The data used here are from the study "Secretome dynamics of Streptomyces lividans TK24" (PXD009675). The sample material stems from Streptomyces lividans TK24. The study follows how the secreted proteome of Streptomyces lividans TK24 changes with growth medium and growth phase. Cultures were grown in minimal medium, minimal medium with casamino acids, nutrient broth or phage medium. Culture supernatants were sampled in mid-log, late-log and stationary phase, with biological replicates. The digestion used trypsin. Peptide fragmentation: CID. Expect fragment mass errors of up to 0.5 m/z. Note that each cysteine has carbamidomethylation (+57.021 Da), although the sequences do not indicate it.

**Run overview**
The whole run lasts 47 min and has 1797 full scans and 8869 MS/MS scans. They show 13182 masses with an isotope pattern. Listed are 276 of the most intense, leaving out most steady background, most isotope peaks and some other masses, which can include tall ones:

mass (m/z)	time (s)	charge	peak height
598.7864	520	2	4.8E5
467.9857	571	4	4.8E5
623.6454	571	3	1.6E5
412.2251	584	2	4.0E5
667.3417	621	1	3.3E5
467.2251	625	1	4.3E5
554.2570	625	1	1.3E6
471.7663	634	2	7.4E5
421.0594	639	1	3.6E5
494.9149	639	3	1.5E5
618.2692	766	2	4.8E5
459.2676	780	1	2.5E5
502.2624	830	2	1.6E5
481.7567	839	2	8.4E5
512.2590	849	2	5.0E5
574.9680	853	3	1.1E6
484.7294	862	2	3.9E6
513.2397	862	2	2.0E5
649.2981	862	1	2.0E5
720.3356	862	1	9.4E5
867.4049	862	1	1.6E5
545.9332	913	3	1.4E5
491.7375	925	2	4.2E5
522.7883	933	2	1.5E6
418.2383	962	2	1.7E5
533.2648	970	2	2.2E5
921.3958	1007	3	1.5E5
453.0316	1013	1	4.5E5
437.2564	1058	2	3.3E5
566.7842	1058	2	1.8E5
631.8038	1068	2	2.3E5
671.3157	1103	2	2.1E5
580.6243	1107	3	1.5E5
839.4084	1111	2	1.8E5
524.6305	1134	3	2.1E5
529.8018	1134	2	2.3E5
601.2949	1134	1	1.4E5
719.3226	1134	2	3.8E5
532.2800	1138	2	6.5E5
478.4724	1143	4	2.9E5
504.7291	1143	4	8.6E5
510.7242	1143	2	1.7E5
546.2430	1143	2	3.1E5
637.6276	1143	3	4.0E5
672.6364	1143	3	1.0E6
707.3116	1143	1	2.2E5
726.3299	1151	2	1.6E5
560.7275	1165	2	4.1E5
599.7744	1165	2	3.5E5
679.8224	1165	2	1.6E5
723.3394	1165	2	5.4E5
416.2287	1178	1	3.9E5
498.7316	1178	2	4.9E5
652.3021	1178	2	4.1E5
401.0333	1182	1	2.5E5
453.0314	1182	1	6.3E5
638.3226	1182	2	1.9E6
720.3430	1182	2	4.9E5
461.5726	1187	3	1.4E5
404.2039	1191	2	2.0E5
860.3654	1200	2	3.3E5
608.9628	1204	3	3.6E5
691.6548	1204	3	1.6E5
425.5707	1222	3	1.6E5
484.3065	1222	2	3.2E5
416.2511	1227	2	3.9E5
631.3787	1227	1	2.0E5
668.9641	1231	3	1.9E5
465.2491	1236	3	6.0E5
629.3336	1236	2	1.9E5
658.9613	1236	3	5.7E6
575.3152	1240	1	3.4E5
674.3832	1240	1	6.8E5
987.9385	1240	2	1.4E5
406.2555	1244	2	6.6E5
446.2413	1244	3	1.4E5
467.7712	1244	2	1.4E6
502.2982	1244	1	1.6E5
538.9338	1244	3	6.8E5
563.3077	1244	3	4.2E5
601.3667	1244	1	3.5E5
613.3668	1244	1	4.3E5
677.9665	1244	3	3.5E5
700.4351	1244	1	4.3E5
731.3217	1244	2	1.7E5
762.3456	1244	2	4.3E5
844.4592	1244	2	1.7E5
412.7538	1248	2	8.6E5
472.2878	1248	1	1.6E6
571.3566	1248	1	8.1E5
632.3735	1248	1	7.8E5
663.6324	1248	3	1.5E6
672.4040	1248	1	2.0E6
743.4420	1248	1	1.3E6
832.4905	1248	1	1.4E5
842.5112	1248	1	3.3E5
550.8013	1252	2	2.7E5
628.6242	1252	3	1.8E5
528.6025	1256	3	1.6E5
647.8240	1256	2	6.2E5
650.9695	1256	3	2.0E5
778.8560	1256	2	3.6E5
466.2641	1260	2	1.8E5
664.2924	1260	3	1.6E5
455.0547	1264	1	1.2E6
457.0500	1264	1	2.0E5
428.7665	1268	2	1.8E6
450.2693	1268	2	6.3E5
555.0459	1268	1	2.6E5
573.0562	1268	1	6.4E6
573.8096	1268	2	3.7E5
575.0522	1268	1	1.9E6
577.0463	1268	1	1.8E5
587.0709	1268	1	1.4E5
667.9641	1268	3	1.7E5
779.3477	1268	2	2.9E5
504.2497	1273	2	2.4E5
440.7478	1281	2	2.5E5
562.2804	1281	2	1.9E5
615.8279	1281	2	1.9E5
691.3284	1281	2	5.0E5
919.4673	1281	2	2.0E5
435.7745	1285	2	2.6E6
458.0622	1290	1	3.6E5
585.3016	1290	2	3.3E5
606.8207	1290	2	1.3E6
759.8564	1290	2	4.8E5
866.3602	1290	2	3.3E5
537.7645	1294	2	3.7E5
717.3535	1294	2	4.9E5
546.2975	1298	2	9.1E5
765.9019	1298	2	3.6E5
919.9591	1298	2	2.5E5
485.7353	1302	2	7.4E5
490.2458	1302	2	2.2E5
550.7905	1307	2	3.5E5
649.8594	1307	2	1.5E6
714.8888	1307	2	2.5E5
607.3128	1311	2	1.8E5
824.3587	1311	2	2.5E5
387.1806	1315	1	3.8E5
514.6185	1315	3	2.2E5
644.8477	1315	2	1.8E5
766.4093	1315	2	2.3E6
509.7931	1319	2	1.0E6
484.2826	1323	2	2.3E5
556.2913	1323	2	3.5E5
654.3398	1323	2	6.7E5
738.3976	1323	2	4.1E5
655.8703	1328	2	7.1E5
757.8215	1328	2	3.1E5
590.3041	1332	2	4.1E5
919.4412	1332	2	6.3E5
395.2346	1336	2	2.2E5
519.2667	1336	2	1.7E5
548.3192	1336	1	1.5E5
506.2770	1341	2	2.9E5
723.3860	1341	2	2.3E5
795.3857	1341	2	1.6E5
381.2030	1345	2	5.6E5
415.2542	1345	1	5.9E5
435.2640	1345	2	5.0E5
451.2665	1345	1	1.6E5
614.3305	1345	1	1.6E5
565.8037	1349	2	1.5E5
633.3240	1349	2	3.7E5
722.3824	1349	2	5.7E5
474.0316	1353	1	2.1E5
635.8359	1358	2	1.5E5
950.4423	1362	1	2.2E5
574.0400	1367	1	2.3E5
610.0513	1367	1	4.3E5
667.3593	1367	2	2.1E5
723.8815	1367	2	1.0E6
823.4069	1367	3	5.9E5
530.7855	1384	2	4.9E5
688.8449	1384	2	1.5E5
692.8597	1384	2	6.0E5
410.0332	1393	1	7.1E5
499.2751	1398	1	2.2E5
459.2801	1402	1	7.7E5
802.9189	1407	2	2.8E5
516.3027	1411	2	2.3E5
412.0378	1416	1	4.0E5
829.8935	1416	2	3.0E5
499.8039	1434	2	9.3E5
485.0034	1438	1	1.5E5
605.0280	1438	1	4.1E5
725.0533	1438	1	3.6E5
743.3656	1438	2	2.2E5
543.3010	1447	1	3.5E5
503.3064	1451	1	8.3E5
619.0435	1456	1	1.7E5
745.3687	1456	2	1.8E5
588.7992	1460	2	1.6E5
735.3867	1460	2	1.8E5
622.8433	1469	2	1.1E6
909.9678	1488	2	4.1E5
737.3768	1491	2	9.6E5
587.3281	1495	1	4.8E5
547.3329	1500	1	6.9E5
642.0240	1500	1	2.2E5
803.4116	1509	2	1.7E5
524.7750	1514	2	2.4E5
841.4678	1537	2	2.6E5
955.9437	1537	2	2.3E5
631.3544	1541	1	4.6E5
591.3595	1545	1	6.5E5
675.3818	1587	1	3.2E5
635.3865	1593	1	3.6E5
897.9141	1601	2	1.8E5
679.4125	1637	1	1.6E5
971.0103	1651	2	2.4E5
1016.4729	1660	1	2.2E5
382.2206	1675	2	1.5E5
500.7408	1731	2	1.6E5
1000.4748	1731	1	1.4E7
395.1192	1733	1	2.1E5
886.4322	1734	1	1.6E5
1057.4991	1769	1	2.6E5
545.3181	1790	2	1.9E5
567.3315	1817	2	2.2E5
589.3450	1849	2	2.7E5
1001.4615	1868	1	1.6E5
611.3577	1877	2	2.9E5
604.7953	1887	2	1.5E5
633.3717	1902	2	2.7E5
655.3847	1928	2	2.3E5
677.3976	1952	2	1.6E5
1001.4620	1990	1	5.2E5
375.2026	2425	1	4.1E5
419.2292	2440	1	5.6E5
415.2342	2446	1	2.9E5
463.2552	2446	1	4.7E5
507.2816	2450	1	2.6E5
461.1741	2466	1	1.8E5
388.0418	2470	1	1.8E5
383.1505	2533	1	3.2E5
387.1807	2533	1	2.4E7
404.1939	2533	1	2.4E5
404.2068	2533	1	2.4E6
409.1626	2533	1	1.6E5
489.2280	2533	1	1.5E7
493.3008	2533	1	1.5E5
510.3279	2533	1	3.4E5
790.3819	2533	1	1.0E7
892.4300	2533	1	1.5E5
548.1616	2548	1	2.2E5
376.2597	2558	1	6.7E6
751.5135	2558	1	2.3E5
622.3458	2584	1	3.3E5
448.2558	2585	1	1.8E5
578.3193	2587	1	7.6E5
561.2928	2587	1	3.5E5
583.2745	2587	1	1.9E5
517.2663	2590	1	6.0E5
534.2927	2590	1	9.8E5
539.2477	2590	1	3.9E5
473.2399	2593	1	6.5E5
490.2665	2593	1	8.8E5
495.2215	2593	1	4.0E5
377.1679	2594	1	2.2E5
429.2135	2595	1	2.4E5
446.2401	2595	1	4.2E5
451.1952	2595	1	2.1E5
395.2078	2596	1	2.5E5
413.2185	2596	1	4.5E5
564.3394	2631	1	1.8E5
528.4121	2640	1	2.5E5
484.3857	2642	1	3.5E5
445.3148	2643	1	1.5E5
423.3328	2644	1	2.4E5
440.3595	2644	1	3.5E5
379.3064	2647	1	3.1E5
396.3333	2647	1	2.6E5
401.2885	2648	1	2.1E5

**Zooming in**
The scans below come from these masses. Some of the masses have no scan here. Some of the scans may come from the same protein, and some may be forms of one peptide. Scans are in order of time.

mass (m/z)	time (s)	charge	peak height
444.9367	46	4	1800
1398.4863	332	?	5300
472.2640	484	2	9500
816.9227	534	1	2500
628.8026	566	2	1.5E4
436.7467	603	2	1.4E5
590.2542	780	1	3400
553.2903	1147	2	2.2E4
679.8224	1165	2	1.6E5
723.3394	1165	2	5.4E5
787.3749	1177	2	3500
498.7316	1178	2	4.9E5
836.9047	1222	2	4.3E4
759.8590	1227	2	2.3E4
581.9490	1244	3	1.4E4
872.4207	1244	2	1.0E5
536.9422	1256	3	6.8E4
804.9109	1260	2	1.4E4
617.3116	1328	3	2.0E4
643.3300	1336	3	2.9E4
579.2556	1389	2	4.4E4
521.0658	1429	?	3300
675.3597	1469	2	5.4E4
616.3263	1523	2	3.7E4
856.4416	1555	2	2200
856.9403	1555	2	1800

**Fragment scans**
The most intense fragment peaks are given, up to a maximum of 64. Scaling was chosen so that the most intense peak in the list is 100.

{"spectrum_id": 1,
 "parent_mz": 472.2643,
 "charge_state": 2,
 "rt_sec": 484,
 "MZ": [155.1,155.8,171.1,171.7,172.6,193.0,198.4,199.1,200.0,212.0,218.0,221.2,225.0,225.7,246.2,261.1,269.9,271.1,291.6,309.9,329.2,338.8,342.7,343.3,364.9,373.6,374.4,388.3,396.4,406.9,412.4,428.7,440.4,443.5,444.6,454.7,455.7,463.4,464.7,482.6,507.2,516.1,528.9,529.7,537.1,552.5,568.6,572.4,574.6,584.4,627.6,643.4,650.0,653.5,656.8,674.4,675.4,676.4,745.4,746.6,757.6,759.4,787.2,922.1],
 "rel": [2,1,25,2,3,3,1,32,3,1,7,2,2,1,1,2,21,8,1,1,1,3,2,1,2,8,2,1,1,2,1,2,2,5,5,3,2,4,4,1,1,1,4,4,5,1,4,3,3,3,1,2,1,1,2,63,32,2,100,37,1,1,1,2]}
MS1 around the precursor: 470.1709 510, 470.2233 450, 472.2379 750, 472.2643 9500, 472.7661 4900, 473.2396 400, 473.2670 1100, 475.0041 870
Peaks accounted for: y7 at 674.4, y8 +A at 745.4, y8++ at 373.6, b2 +VV at 199.1, b3 +A at 269.9, a2 at 171.1, p-H2O++ at 463.4, y7 isotope at 675.4, y8 isotope at 746.6
Proposed sequence: VVAPANTSGK, probability 85%; or none of these, probability 15%
From: Thioredoxin-like fold domain-containing protein (SLIV_27370, A0ABM5R7T8)

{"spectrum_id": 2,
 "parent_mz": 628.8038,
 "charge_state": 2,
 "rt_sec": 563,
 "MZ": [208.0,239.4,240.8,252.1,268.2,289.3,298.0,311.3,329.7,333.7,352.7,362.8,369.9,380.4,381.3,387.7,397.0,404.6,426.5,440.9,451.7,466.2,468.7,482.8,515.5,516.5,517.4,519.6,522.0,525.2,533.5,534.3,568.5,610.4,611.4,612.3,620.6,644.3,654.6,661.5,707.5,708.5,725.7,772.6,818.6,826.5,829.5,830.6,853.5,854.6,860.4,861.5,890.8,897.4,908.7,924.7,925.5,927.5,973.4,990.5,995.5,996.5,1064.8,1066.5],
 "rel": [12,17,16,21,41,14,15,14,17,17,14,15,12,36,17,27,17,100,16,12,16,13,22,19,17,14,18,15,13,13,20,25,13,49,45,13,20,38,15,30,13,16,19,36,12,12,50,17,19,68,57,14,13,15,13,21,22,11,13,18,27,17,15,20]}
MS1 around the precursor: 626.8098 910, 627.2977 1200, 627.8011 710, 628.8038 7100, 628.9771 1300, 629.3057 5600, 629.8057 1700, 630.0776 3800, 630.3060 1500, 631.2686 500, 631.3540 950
Peaks accounted for: y4 at 404.6, y5 +E at 533.5, y6 +Q at 661.5, y8 +AQ at 860.4, b2 +(-17.03)-QR at 268.2, b7 at 853.5, b8 +A at 924.7, b9 +A at 995.5, b3-NH3 at 380.4, b6-NH3 at 707.5, y8 isotope at 861.5, b9 isotope at 996.5
Proposed sequence: (-17.03)-QREAQQEAASR, probability 95%
From: Transglycosylase SLT domain-containing protein (SLIV_13240, A0ABN4DS43)

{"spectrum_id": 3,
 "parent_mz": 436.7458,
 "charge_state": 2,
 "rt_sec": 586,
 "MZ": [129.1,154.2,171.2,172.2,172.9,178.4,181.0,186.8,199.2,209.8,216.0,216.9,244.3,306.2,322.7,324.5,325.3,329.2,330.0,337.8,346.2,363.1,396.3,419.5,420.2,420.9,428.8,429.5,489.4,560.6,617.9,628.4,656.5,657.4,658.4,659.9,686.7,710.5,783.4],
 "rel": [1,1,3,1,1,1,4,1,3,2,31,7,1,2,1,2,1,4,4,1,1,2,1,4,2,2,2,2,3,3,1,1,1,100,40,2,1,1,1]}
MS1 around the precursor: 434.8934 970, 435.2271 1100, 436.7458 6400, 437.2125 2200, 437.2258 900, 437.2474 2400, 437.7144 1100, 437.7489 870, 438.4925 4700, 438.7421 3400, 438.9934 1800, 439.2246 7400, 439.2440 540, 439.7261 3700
Peaks accounted for: y4 at 489.4, y5 +A at 560.6, y6 +P at 657.4, y6++ at 329.2, b2 +TN at 216.0, b2-NH3 at 199.2, y6 isotope at 658.4
Proposed sequence: TNPATQIK, probability 90%
From: Transglycosylase SLT domain-containing protein (SLIV_13240, A0ABN4DS43)

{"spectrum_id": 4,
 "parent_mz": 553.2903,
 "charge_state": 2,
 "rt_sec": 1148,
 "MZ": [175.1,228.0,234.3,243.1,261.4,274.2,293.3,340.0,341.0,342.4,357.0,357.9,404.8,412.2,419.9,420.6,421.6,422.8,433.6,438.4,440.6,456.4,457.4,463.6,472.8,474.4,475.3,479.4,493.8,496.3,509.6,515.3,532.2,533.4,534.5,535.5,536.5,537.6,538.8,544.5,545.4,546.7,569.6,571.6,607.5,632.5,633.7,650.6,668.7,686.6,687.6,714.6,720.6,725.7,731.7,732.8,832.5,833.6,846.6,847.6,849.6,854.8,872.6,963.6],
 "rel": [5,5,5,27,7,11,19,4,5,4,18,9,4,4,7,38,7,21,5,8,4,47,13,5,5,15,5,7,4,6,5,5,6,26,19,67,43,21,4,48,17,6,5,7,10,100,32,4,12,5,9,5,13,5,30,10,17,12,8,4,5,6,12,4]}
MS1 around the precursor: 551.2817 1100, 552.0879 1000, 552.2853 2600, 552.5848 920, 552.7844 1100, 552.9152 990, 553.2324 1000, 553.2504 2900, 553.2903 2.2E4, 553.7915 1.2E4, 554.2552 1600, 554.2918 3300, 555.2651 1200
Peaks accounted for: y2 +SK at 234.3, y5 +IGE at 533.4, y6 +V at 632.5, y7 +V at 731.7, y8 +T at 832.5, b3 +DGT at 274.2, b5 +TV at 474.4, b7 +VI at 686.6, b9 +GE at 872.6, y5-H2O at 515.3, y7-NH3 at 714.6, b5-H2O at 456.4, b8-H2O at 725.7, p-H2O++ at 544.5, b5-H2O isotope at 457.4, b5 isotope at 475.3, y7 isotope at 732.8
Proposed sequence: DGTTVVIGESK, probability 99%
From: Thioredoxin-like fold domain-containing protein (SLIV_27370, A0ABM5R7T8)

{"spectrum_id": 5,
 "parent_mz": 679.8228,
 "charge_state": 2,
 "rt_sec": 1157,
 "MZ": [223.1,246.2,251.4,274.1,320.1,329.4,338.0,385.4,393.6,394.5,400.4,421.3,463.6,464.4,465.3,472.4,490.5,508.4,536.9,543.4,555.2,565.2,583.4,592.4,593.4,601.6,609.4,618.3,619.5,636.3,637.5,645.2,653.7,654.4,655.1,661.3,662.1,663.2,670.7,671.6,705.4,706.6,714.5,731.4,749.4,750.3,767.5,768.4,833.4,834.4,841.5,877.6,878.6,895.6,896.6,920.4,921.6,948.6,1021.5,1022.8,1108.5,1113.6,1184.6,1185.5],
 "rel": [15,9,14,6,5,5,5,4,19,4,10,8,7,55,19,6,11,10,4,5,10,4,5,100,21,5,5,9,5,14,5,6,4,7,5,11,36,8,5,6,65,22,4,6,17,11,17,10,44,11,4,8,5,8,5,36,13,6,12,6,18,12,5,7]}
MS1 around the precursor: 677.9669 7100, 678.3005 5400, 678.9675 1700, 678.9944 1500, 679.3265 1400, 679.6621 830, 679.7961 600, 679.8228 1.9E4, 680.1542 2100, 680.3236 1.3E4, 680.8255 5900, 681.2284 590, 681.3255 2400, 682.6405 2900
Peaks accounted for: y2 +AR at 246.2, y4 +AM(+15.99) at 464.4, y5 +Q at 592.4, y6 +I at 705.4, y7 +Q at 833.4, y8 +S at 920.4, y9 +T at 1021.5, y10 +S at 1108.5, y10++ at 555.2, b6 at 654.4, b7 +I at 767.5, b8 +Q at 895.6, b10 +AM(+15.99) at 1113.6, b11 +A at 1184.6, b3-H2O at 320.1, b4-H2O at 421.3, b5-H2O at 508.4, b7-H2O at 749.4, b8-H2O at 877.6, b9-H2O at 948.6, a2 at 223.1, b6-H2O or y11++ at 636.3, y4 isotope at 465.3, y5 isotope at 593.4, b7 isotope at 768.4, y7 isotope at 834.4, b8-H2O isotope at 878.6, b8 isotope at 896.6, y8 isotope at 921.6
Proposed sequence: SYSTSQIQAM(+15.99)AR, probability 99%
From: Transglycosylase SLT domain-containing protein (SLIV_13240, A0ABN4DS43)

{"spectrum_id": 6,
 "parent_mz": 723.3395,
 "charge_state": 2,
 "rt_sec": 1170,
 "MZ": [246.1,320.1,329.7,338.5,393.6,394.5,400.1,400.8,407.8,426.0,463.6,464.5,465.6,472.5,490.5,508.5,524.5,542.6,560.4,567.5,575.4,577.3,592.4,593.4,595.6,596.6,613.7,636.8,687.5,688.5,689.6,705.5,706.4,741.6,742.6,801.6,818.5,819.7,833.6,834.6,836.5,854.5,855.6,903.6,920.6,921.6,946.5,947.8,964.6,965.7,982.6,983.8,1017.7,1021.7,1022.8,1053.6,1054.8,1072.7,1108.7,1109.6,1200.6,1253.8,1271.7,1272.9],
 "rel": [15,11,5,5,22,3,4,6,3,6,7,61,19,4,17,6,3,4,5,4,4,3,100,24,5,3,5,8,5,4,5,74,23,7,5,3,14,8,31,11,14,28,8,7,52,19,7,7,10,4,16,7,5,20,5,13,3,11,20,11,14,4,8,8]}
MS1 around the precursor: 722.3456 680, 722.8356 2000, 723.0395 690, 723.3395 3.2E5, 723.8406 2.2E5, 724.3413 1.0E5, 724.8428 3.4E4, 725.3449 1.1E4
Compared with scan 5, the neutral mass is about 87.03 Da heavier. The two peak together, so the shorter may have broken off the longer in the ion source. Recurring here: that scan's y2, y4, y5, y6, y7, y8, y9 and y10. Shifted by that mass: that scan's b7 to 854.5 (b8 here), b8 to 982.6 (b9 here), b10 to 1200.6 (b11 here).
Peaks accounted for: y2 +AR at 246.1, y4 +AM(+15.99) at 464.5, y5 +Q at 592.4, y6 +I at 705.5, y7 +Q at 833.6, y8 +S at 920.6, y9 +T at 1021.7, y10 +S at 1108.7, b8 at 854.5, b9 +Q at 982.6, b10 +A at 1053.6, b11 +M(+15.99) at 1200.6, y5-NH3 at 575.4, y6-H2O at 687.5, y8-NH3 at 903.6, b8-H2O at 836.5, b9-H2O at 964.6, y4 isotope at 465.6, y5 isotope at 593.4, y6 isotope at 706.4, y7 isotope at 834.6, b8 isotope at 855.6, y8 isotope at 921.6, b9-H2O isotope at 965.7, b9 isotope at 983.8, y9 isotope at 1022.8, b10 isotope at 1054.8, y10 isotope at 1109.6
Proposed sequence: SSYSTSQIQAM(+15.99)AR, probability 99%
From: Transglycosylase SLT domain-containing protein (SLIV_13240, A0ABN4DS43)

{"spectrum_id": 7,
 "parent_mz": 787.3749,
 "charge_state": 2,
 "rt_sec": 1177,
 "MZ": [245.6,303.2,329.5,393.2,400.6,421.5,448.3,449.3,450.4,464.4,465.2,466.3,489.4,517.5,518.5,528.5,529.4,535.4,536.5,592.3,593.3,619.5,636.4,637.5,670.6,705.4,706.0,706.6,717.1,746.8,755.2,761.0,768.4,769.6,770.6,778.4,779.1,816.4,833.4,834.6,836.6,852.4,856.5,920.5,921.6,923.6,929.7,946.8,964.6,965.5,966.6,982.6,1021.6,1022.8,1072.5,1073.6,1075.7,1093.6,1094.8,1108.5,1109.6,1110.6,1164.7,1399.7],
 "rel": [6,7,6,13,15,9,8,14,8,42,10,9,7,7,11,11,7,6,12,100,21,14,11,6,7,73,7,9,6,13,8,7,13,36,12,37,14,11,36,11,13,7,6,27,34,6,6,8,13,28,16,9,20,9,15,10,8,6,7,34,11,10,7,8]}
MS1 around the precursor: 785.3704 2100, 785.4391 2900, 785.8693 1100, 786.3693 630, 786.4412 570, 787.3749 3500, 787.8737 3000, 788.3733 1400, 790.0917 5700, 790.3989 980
Compared with scan 6, this peptide measures about 128.07 Da heavier. The peaks in common include scan 6's y4, y5, y6, y7, y8, y9 and y10. Shifted by that mass: scan 6's b8 to 982.6 (b9 here).
Peaks accounted for: y3 +M(+15.99)AR at 393.2, y4 +A at 464.4, y5 +Q at 592.3, y6 +I at 705.4, y7 +Q at 833.4, y8 +S at 920.5, y9 +T at 1021.6, y10 +S at 1108.5, b3 +QSS at 303.2, b9 at 982.6, b13 at 1399.7, y7-NH3 at 816.4, b4-H2O at 448.3, b4-NH3 at 449.3, b8-NH3 at 852.4, b9-H2O at 964.6, b9-NH3 at 965.5, b10-NH3 at 1093.6, b11-NH3 at 1164.7, b6-H2O or y11++ at 636.4, p-H2O++ at 778.4, y4 isotope at 465.2, y5 isotope at 593.3, b9-NH3 isotope at 966.6, y9 isotope at 1022.8, y10 isotope at 1109.6
Proposed sequence: QSSYSTSQIQAM(+15.99)AR, probability 90%
From: Transglycosylase SLT domain-containing protein (SLIV_13240, A0ABN4DS43)

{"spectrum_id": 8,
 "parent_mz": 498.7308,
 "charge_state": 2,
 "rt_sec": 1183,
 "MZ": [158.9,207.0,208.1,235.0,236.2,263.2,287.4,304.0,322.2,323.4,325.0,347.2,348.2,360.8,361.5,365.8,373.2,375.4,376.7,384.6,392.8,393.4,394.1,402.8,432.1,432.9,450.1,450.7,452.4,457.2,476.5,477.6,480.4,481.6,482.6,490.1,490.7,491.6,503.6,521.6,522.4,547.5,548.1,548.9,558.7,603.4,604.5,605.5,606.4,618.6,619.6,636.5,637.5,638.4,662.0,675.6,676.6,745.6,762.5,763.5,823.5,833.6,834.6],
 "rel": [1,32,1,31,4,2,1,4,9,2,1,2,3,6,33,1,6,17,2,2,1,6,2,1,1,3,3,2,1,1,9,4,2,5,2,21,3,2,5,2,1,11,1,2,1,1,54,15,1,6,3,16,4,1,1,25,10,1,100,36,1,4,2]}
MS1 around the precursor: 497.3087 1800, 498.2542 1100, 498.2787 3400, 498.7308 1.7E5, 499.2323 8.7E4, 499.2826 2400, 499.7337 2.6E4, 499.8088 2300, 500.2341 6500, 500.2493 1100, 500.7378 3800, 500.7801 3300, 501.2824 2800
Peaks accounted for: y2 +WR at 361.5, y3 +D at 476.5, y4 +A at 547.5, y5 +G at 604.5, y6 +A at 675.6, y7 +S at 762.5, y8 +A at 833.6, b3 +YAS at 322.2, b4 +A at 393.4, b7 +GAD at 636.5, b4-H2O at 375.4, b6-H2O at 503.6, b7-H2O at 618.6, a2 at 207.0, p-H2O++ at 490.1, y3 isotope at 477.6, y5 isotope at 605.5, b7-H2O isotope at 619.6, b7 isotope at 637.5, y6 isotope at 676.6, y7 isotope at 763.5, y8 isotope at 834.6
Proposed sequence: YASAGADWR, probability 99%
From: Transglycosylase SLT domain-containing protein (SLIV_13240, A0ABN4DS43)

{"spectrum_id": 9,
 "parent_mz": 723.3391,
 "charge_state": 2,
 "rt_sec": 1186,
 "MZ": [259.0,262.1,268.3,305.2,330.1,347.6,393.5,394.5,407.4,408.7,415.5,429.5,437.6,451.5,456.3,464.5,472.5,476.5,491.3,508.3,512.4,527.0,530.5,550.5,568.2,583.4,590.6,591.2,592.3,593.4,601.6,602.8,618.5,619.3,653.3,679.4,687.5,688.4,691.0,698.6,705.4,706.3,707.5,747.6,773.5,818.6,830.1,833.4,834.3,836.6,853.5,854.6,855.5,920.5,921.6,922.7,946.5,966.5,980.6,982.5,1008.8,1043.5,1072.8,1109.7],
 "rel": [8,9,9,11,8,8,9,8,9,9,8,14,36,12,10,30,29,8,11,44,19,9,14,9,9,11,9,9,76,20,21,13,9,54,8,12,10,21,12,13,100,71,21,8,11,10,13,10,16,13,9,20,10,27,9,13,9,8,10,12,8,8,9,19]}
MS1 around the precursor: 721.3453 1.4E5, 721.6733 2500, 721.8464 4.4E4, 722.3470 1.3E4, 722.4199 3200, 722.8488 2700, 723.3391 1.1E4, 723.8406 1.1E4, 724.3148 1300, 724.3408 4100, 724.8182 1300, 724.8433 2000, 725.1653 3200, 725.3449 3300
The same precursor as scan 6 and at about the same time. The peaks in common include that scan's b8, b9, y5, y6, y7 and y8.
Peaks accounted for: y5 at 592.3, y6 +I at 705.4, y7 +Q at 833.4, y8 +S at 920.5, b8 at 854.6, b9 +Q at 982.5, y6-NH3 at 688.4, b5-H2O at 508.3, y5 isotope at 593.4, b8 isotope at 855.5, y8 isotope at 921.6
Proposed sequence: SSYSTSQIQAM(+15.99)AR, probability 99%
From: Transglycosylase SLT domain-containing protein (SLIV_13240, A0ABN4DS43)

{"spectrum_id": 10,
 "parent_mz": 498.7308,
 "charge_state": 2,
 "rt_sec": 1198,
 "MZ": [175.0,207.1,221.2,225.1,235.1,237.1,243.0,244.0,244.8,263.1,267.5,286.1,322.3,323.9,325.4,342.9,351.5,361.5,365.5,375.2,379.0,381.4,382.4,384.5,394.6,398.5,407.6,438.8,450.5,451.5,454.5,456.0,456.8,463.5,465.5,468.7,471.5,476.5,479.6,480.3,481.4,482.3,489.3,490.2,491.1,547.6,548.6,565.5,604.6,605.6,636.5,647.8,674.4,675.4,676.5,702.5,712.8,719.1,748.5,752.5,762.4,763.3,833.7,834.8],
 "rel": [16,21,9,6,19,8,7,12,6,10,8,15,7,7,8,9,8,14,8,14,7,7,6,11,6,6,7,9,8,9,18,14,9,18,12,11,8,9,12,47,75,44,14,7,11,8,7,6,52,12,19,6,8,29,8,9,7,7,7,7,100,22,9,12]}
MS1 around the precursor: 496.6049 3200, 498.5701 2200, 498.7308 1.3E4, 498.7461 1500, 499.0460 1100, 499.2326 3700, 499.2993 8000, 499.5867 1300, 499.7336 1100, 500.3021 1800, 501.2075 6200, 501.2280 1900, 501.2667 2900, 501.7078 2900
The same precursor as scan 8 and at about the same time. Recurring here: that scan's b3, b7, y2, y3, y5, y6, y7 and y8.
Peaks accounted for: y1 +R at 175.0, y2 +W at 361.5, y3 +D at 476.5, y5 +GA at 604.6, y6 +A at 675.4, y7 +S at 762.4, y8 +A at 833.7, b2 +YA at 235.1, b3 +S at 322.3, b7 at 636.5, b4-H2O at 375.2, a2 at 207.1, y5 isotope at 605.6, y6 isotope at 676.5, y7 isotope at 763.3
Proposed sequence: YASAGADWR, probability 99%
From: Transglycosylase SLT domain-containing protein (SLIV_13240, A0ABN4DS43)

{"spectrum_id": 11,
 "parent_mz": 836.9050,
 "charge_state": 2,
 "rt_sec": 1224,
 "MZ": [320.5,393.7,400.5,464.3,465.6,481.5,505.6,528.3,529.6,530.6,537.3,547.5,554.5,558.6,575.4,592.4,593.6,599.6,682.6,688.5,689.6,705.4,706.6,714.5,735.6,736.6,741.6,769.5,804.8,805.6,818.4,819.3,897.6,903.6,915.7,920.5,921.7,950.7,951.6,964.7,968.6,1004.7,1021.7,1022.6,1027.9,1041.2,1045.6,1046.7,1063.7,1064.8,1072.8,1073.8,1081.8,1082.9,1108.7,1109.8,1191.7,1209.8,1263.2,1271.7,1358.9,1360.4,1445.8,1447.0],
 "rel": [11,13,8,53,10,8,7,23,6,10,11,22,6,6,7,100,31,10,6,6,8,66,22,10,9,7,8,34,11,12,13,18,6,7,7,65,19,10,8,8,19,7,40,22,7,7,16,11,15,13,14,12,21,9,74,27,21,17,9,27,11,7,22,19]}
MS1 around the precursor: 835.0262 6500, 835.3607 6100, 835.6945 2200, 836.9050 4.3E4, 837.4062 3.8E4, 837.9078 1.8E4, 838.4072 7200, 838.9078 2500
Against scan 7, the neutral mass is about 99.06 Da heavier. The peaks in common include that scan's y4, y5, y6, y8, y9 and y10. Shifted by that mass: that scan's b9 to 1081.8 (b10 here).
Peaks accounted for: y4 at 464.3, y5 +Q at 592.4, y6 +I at 705.4, y8 +SQ at 920.5, y9 +T at 1021.7, y10 +S at 1108.7, y11 +Y at 1271.7, y12 +S at 1358.9, y13 +S at 1445.8, b9 at 968.6, b10 +I at 1081.8, b11 +Q at 1209.8, y5-NH3 at 575.4, y6-NH3 at 688.5, y8-NH3 at 903.6, y9-NH3 at 1004.7, b5-H2O at 547.5, b9-H2O at 950.7, b10-H2O at 1063.7, b11-H2O at 1191.7, a5 at 537.3, y5 isotope at 593.6, y6 isotope at 706.6, y8 isotope at 921.7, y9 isotope at 1022.6, b10-H2O isotope at 1064.8, b10 isotope at 1082.9, y10 isotope at 1109.8, y13 isotope at 1447.0
Proposed sequence: VQSSYSTSQIQAM(+15.99)AR, probability 99%
From: Transglycosylase SLT domain-containing protein (SLIV_13240, A0ABN4DS43)

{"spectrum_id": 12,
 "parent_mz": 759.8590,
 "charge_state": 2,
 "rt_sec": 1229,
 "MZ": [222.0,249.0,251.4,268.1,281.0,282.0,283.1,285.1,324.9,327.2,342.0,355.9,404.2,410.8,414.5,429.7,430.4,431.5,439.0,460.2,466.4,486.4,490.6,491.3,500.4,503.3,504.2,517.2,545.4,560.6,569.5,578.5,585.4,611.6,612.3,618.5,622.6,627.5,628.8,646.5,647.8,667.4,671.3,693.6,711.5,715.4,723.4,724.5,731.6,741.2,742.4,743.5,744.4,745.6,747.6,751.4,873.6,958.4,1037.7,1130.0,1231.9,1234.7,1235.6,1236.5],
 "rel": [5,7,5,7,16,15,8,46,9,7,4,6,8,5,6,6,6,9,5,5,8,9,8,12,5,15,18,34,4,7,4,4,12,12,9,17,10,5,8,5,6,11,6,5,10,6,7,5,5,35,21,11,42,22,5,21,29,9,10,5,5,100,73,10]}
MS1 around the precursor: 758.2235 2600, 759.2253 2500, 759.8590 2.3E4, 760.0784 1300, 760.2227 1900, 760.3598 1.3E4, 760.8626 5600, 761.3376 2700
Peaks accounted for: y4 at 404.2, y7 +PNE at 744.4, y8 +E at 873.6, y10++ +TY at 569.5, y11 +P at 1234.7, y12++ +V at 667.4, b3 +QGV at 285.1, b6 +PTY at 646.5, b3-NH3 at 268.1, b5-NH3 at 466.4, a6 at 618.5, y7 isotope at 745.6, y11 isotope at 1235.6
Proposed sequence: QGVPTYEPNEDAAK, probability 70%; or none of these, probability 30%
From: Transketolase (tkt3, A0ABM5R7Z3), if the peptide is right

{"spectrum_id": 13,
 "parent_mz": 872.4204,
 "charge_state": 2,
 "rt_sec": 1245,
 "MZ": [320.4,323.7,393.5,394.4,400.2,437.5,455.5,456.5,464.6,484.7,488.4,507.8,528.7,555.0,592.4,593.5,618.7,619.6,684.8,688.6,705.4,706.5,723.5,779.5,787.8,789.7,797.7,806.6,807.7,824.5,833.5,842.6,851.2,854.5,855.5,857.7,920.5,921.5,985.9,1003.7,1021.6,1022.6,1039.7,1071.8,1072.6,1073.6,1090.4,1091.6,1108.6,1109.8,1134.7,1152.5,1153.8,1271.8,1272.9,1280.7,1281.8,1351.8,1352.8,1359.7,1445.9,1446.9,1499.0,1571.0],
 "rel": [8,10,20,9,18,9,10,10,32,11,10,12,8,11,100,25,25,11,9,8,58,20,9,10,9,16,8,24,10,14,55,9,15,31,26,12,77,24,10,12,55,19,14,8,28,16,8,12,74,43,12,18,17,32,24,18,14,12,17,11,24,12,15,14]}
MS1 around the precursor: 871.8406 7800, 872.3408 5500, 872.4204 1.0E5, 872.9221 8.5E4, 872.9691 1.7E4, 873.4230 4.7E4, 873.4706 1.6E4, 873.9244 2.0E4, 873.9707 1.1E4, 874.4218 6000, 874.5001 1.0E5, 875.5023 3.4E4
Relative to scan 11, the neutral mass is about 71.03 Da heavier. Shared peaks include scan 11's y5, y6, y8, y9, y10 and y11. Shifted by that mass: scan 11's b9 to 1039.7 (b10 here), b10 to 1152.5 (b11 here), b11 to 1280.7 (b12 here).
Peaks accounted for: y5 at 592.4, y6 +I at 705.4, y7 +Q at 833.5, y8 +S at 920.5, y9 +T at 1021.6, y10 +S at 1108.6, y10++ at 555.0, y11 +Y at 1271.8, b8 at 824.5, b10 +SQ at 1039.7, b11 +I at 1152.5, b12 +Q at 1280.7, b13 +A at 1351.8, y10-NH3 at 1091.6, b7 or y13++ at 723.5, y5 isotope at 593.5, y6 isotope at 706.5, y8 isotope at 921.5, y11 isotope at 1272.9, b12 isotope at 1281.8
Proposed sequence: AVQSSYSTSQIQAM(+15.99)AR, probability 99%
From: Transglycosylase SLT domain-containing protein (SLIV_13240, A0ABN4DS43)

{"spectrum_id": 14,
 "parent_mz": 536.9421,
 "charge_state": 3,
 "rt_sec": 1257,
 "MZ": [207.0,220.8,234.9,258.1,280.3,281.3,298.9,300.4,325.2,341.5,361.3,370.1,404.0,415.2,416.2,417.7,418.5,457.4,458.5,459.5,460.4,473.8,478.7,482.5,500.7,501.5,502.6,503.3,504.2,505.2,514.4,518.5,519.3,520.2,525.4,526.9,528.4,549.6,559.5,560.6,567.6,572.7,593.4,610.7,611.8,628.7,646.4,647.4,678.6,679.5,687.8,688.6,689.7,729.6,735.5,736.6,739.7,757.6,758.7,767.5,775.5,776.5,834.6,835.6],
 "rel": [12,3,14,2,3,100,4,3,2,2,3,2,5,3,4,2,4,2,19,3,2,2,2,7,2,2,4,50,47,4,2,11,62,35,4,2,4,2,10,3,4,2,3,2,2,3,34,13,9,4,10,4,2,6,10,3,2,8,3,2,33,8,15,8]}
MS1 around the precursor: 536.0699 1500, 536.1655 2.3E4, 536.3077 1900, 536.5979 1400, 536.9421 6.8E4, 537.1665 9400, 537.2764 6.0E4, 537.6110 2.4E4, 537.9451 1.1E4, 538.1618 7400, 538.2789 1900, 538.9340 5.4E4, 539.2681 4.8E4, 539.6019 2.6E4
Peaks accounted for: y3 +TIK at 361.3, y4 +P at 458.5, y5 +T at 559.5, y6 +S at 646.4, y7 +E at 775.5, y13++ at 687.8, b6 at 678.6, b7 +G at 735.5, b8 +V at 834.6, b9++ +E at 482.5, y7-H2O at 757.6, y4 isotope at 459.5, y5 isotope at 560.6, y6 isotope at 647.4, b6 isotope at 679.5, b7 isotope at 736.6, y7-H2O isotope at 758.7, y7 isotope at 776.5, b8 isotope at 835.6
Proposed sequence: SFDKAEGVESTPTIK, probability 99%
From: Thioredoxin-like fold domain-containing protein (SLIV_27370, A0ABM5R7T8)

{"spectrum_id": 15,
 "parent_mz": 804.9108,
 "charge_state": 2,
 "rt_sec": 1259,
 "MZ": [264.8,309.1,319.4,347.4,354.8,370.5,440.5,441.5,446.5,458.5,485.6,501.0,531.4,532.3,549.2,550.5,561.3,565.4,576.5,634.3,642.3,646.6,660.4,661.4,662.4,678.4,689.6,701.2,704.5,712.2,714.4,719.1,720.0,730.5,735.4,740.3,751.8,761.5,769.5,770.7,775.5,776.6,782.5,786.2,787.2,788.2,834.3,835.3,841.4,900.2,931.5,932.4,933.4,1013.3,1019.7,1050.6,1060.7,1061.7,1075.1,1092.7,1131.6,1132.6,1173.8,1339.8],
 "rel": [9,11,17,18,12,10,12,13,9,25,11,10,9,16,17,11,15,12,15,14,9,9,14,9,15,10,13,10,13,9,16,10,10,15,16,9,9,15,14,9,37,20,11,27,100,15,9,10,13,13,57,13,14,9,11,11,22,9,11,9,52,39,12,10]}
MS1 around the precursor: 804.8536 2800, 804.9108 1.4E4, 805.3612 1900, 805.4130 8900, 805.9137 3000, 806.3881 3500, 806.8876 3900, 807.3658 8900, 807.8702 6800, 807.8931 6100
The same neutral mass as scan 14, at another charge and at about the same time. Recurring here: scan 14's b6, b7, b8, y4, y6 and y7.
Peaks accounted for: y4 at 458.5, y6 +ST at 646.6, y7 +E at 775.5, y9 +GV at 931.5, y10 +E at 1060.7, y11 +A at 1131.6, y14++ +FDK at 761.5, b5 at 549.2, b6 +E at 678.4, b7 +G at 735.4, b8 +V at 834.3, b10 +ES at 1050.6, b5-H2O at 531.4, b5-NH3 at 532.3, b6-H2O at 660.4, y7 isotope at 776.6, y9 isotope at 932.4, y10 isotope at 1061.7, y11 isotope at 1132.6
Proposed sequence: SFDKAEGVESTPTIK, probability 99%
From: Thioredoxin-like fold domain-containing protein (SLIV_27370, A0ABM5R7T8)

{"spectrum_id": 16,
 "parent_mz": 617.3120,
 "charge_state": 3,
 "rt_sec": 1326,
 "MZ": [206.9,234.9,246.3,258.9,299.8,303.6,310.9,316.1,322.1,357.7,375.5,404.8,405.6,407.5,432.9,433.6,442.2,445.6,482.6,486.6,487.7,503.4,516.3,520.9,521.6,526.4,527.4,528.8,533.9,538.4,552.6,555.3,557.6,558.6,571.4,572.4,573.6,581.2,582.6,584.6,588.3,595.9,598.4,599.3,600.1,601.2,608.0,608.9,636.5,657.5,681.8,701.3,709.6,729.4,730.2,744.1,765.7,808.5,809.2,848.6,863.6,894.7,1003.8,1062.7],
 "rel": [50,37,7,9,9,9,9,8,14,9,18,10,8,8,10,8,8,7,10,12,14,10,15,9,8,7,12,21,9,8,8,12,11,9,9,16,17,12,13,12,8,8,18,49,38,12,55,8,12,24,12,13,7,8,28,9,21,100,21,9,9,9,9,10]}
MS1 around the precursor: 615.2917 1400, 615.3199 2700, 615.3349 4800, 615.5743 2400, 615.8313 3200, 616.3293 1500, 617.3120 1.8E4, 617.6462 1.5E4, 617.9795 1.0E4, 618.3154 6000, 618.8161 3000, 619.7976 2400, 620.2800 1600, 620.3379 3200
Peaks accounted for: y6 at 657.5, y10++ at 608.0, y12++ +AD at 701.3, y13++ +G at 729.4, y15++ +SA at 808.5, b2 +YA at 234.9, b3 +S at 322.1, b13++ at 681.8, b11-H2O++ at 588.3, a2 at 206.9
Proposed sequence: YASAGADWRTNPATQIK, probability 65%; or none of these, probability 35%
From: Transglycosylase SLT domain-containing protein (SLIV_13240, A0ABN4DS43), if the peptide is right

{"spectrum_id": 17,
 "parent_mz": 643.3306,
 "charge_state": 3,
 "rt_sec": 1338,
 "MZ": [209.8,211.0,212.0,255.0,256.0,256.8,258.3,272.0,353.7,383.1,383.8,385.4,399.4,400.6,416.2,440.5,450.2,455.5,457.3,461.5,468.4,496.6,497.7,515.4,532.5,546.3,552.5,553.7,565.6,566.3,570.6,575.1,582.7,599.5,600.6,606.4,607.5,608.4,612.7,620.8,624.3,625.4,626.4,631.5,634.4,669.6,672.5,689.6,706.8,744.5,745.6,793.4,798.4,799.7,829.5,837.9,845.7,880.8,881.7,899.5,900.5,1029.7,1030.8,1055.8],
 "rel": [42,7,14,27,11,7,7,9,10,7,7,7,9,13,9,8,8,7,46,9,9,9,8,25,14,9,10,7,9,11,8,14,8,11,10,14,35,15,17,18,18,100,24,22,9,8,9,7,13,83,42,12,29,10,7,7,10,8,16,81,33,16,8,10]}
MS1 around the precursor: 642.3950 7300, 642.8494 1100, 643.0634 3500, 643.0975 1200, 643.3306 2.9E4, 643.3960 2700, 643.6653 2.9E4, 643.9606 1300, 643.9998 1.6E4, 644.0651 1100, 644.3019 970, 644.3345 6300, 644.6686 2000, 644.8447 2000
Peaks accounted for: y3 +WQK at 461.5, y4 +A at 532.5, y6 +PD at 744.5, y7 +T at 845.7, y9 +PS at 1029.7, y10++ +T at 566.3, y14++ at 793.4, b5 at 570.6, b6 +V at 669.6, b7 +E at 798.4, b8 +T at 899.5, y2-NH3 at 258.3, b5-H2O at 552.5, y9++ or y4-NH3 at 515.4, y6 isotope at 745.6, b8 isotope at 900.5, y9 isotope at 1030.8
Proposed sequence: INDKVVETPSTPDAWQK, probability 99%
From: Thioredoxin-like fold domain-containing protein (SLIV_27370, A0ABM5R7T8)

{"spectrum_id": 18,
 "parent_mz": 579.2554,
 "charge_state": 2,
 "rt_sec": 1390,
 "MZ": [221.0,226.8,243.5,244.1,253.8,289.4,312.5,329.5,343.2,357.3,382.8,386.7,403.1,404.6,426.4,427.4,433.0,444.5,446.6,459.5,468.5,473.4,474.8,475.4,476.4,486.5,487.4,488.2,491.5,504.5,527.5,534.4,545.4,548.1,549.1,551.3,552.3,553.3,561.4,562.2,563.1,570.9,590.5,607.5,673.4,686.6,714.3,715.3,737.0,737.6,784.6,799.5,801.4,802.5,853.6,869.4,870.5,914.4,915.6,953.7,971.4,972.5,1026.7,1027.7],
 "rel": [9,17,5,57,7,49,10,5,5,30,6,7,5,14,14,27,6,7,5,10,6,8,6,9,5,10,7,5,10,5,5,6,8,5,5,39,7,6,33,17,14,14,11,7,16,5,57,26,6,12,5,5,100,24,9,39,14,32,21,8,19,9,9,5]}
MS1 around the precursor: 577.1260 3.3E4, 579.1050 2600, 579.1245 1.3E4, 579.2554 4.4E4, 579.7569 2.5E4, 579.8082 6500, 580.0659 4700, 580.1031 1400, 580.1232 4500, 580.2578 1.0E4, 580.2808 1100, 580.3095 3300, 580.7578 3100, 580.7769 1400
Peaks accounted for: y2 +NR at 289.4, y4 +M(+15.99)D at 551.3, y5 +Y at 714.3, y6 +S at 801.4, y7 +L at 914.4, y8 +G at 971.4, y8++ at 486.5, b2 +WG at 244.1, b3 +L at 357.3, b7 at 869.4, y4 isotope at 552.3, y5 isotope at 715.3, y6 isotope at 802.5, b7 isotope at 870.5, y7 isotope at 915.6, y8 isotope at 972.5
Proposed sequence: WGLSYM(+15.99)DNR, probability 99%
From: Transglycosylase SLT domain-containing protein (SLIV_13240, A0ABN4DS43)

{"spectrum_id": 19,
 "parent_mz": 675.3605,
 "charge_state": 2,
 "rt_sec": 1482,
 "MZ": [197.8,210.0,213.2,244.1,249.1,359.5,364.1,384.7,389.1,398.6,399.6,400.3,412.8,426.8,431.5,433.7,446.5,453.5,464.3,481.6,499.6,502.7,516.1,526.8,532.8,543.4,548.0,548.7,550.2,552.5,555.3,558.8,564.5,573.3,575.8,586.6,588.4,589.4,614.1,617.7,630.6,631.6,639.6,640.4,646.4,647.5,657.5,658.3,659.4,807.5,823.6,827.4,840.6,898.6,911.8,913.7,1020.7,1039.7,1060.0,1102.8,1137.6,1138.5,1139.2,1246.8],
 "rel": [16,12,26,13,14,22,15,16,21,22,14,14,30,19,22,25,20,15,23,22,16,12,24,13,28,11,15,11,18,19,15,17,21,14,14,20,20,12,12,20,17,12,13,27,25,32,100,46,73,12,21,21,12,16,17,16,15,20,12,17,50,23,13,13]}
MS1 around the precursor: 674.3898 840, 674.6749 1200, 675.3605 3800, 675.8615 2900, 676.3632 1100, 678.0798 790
Peaks accounted for: none made
Proposed sequence: not identified

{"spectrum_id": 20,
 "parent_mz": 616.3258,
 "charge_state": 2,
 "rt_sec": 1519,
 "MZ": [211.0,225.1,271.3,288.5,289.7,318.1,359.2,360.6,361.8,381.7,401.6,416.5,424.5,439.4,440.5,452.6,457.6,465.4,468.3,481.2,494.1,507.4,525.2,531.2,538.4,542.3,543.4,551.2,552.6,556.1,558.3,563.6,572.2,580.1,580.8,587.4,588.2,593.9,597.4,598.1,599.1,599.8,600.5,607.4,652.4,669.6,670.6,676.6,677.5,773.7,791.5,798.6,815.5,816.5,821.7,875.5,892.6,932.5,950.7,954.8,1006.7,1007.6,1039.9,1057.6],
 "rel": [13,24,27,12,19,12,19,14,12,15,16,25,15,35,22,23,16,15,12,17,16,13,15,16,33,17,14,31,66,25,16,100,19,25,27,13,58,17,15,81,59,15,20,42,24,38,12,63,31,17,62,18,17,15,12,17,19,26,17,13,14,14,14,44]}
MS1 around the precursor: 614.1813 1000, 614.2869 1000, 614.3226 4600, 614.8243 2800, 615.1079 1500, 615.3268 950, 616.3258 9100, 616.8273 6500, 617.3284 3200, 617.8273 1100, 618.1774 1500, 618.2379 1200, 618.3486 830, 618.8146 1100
Peaks accounted for: y2 +IR at 288.5, y3 +Q at 416.5, y4 +F at 563.6, y5 +L at 676.6, y6 +D at 791.5, y7 +T at 892.6, y9 +GG at 1006.7, y10++ +P at 552.6, b8 at 669.6, b11 +FQI at 1057.6, y2-NH3 at 271.3, b7-H2O at 538.4, b9-H2O at 798.6, p-H2O++ at 607.4, b8 isotope at 670.6, y5 isotope at 677.5
Proposed sequence: AGPGGTDLFQIR, probability 99%
From: Hydrolytic protein (SLIV_17100, A0ABN4DWU4)

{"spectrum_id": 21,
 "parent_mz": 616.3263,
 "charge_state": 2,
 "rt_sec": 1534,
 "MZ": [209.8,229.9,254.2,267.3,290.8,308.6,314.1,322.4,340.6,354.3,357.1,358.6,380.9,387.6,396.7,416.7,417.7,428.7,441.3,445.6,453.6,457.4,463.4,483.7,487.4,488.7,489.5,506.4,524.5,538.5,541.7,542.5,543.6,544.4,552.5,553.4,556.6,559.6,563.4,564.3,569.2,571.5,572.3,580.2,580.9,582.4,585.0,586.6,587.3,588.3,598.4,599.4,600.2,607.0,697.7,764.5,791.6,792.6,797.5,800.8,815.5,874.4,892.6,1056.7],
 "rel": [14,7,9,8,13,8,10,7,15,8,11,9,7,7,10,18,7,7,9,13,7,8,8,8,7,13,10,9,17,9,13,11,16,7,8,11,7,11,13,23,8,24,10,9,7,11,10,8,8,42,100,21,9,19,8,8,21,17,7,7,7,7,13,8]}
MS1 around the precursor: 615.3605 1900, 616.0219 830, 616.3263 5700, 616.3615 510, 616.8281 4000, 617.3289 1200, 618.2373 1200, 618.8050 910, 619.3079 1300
Same precursor as scan 20 and at about the same time. Recurring here: that scan's y4, y6, y7 and y10++.
Peaks accounted for: y4 at 563.4, y6 +DL at 791.6, y7 +T at 892.6, y10++ +PGG at 552.5, y11++ +G at 580.9, b6 at 441.3, b7 +D at 556.6, b5-H2O at 322.4
Proposed sequence: AGPGGTDLFQIR, probability 99%
From: Hydrolytic protein (SLIV_17100, A0ABN4DWU4)

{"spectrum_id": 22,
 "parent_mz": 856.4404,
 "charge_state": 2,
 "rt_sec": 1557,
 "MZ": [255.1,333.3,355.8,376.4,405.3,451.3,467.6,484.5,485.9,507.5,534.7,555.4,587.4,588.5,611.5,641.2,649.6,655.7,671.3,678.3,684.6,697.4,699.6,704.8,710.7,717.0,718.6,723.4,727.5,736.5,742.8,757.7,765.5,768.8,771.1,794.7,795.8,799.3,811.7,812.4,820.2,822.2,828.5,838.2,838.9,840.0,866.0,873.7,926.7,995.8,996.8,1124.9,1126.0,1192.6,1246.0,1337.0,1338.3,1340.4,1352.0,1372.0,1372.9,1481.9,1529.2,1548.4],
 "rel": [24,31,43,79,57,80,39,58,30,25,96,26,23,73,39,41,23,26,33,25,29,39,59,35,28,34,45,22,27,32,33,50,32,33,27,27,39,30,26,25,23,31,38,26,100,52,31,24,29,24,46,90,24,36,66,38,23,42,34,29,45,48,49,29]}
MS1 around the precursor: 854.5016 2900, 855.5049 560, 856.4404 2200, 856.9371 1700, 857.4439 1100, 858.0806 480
Peaks accounted for: y3 +PIM(+15.99) at 376.4, y5 +PD at 588.5, y7 +RE at 873.7, y13 at 1372.0, b8 at 655.7, b9 +L at 768.8, b11 +AR at 995.8, b12 +E at 1124.9, b14 +PD at 1337.0, y8-H2O at 926.7, a10 at 811.7, b12 isotope at 1126.0
Proposed sequence: AGLVGAADLAREPDPIM(+15.99), probability 95%
From: Glucokinase (glkA, P0A4E2)

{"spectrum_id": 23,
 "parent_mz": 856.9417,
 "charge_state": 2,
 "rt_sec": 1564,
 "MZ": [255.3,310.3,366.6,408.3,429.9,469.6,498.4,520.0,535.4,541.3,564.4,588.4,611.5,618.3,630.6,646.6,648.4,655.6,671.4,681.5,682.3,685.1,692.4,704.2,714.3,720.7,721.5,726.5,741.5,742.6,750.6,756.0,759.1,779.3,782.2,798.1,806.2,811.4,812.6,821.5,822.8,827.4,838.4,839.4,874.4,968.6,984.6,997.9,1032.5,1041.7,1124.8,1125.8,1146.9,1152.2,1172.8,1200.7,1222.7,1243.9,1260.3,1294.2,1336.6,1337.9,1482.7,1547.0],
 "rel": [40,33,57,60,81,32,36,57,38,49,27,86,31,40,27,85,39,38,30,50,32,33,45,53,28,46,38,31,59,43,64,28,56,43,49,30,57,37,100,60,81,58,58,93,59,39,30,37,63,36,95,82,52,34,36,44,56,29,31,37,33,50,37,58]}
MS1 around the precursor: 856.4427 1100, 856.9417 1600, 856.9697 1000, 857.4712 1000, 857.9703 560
Peaks accounted for: y5 at 588.4, y10 at 1172.8, y11 +A at 1243.9, b8 at 655.6, b12 at 1124.8, b16 at 1547.0, b12 isotope at 1125.8
Proposed sequence: AGLVGAADLAREPDPIM(+15.99) selected as M+1, probability 80%; or AGLVGAADLAREPDP(+15.99)IM selected as M+1, probability 15%
Too few site-determining ions to place the modification firmly.
From: Glucokinase (glkA, P0A4E2)

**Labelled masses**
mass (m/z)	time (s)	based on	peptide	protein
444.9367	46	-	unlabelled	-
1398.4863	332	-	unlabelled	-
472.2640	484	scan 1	VVAPANTSGK	Thioredoxin-like fold domain-containing protein (A0ABM5R7T8)
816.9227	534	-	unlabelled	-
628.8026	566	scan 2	(-17.03)-QREAQQEAASR	Transglycosylase SLT domain-containing protein (A0ABN4DS43)
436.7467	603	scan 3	TNPATQIK	Transglycosylase SLT domain-containing protein (A0ABN4DS43)
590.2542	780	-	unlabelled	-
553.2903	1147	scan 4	DGTTVVIGESK	Thioredoxin-like fold domain-containing protein (A0ABM5R7T8)
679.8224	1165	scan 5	SYSTSQIQAM(+15.99)AR	Transglycosylase SLT domain-containing protein (A0ABN4DS43)
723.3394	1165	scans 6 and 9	SSYSTSQIQAM(+15.99)AR	Transglycosylase SLT domain-containing protein (A0ABN4DS43)
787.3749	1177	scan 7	QSSYSTSQIQAM(+15.99)AR	Transglycosylase SLT domain-containing protein (A0ABN4DS43)
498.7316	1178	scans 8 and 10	YASAGADWR	Transglycosylase SLT domain-containing protein (A0ABN4DS43)
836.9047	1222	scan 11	VQSSYSTSQIQAM(+15.99)AR	Transglycosylase SLT domain-containing protein (A0ABN4DS43)
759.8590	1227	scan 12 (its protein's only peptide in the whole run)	QGVPTYEPNEDAAK (uncertain)	tkt3, if the peptide is right (rests on one peptide)
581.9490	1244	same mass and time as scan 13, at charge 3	AVQSSYSTSQIQAM(+15.99)AR	Transglycosylase SLT domain-containing protein (A0ABN4DS43)
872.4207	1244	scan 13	AVQSSYSTSQIQAM(+15.99)AR	Transglycosylase SLT domain-containing protein (A0ABN4DS43)
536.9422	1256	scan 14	SFDKAEGVESTPTIK	Thioredoxin-like fold domain-containing protein (A0ABM5R7T8)
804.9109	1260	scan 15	SFDKAEGVESTPTIK	Thioredoxin-like fold domain-containing protein (A0ABM5R7T8)
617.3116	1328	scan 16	YASAGADWRTNPATQIK (uncertain)	Transglycosylase SLT domain-containing protein (A0ABN4DS43), if the peptide is right
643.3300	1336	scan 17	INDKVVETPSTPDAWQK	Thioredoxin-like fold domain-containing protein (A0ABM5R7T8)
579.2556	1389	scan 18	WGLSYM(+15.99)DNR	Transglycosylase SLT domain-containing protein (A0ABN4DS43)
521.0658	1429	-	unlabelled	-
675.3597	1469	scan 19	unlabelled	-
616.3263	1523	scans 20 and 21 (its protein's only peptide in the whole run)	AGPGGTDLFQIR	Hydrolytic protein (A0ABN4DWU4) (rests on one peptide)
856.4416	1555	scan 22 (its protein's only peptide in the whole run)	AGLVGAADLAREPDPIM(+15.99)	glkA (rests on one peptide)
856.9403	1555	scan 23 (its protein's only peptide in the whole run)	AGLVGAADLAREPDPIM(+15.99) selected as M+1 (site uncertain)	glkA (rests on one peptide)

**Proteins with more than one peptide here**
- Scans 1, 4, 14, 15 and 17: 4 peptides of Thioredoxin-like fold domain-containing protein (SLIV_27370, A0ABM5R7T8). These scans cover residues 71-91 and 226-257 of its 266 residues.
- Scans 2, 3, 5, 6, 7, 8, 9, 10, 11, 13 and 18: 9 peptides of Transglycosylase SLT domain-containing protein (SLIV_13240, A0ABN4DS43). These scans cover residues 132-142, 152-167 and 211-236 of its 253 residues. Scan 16 may belong here too.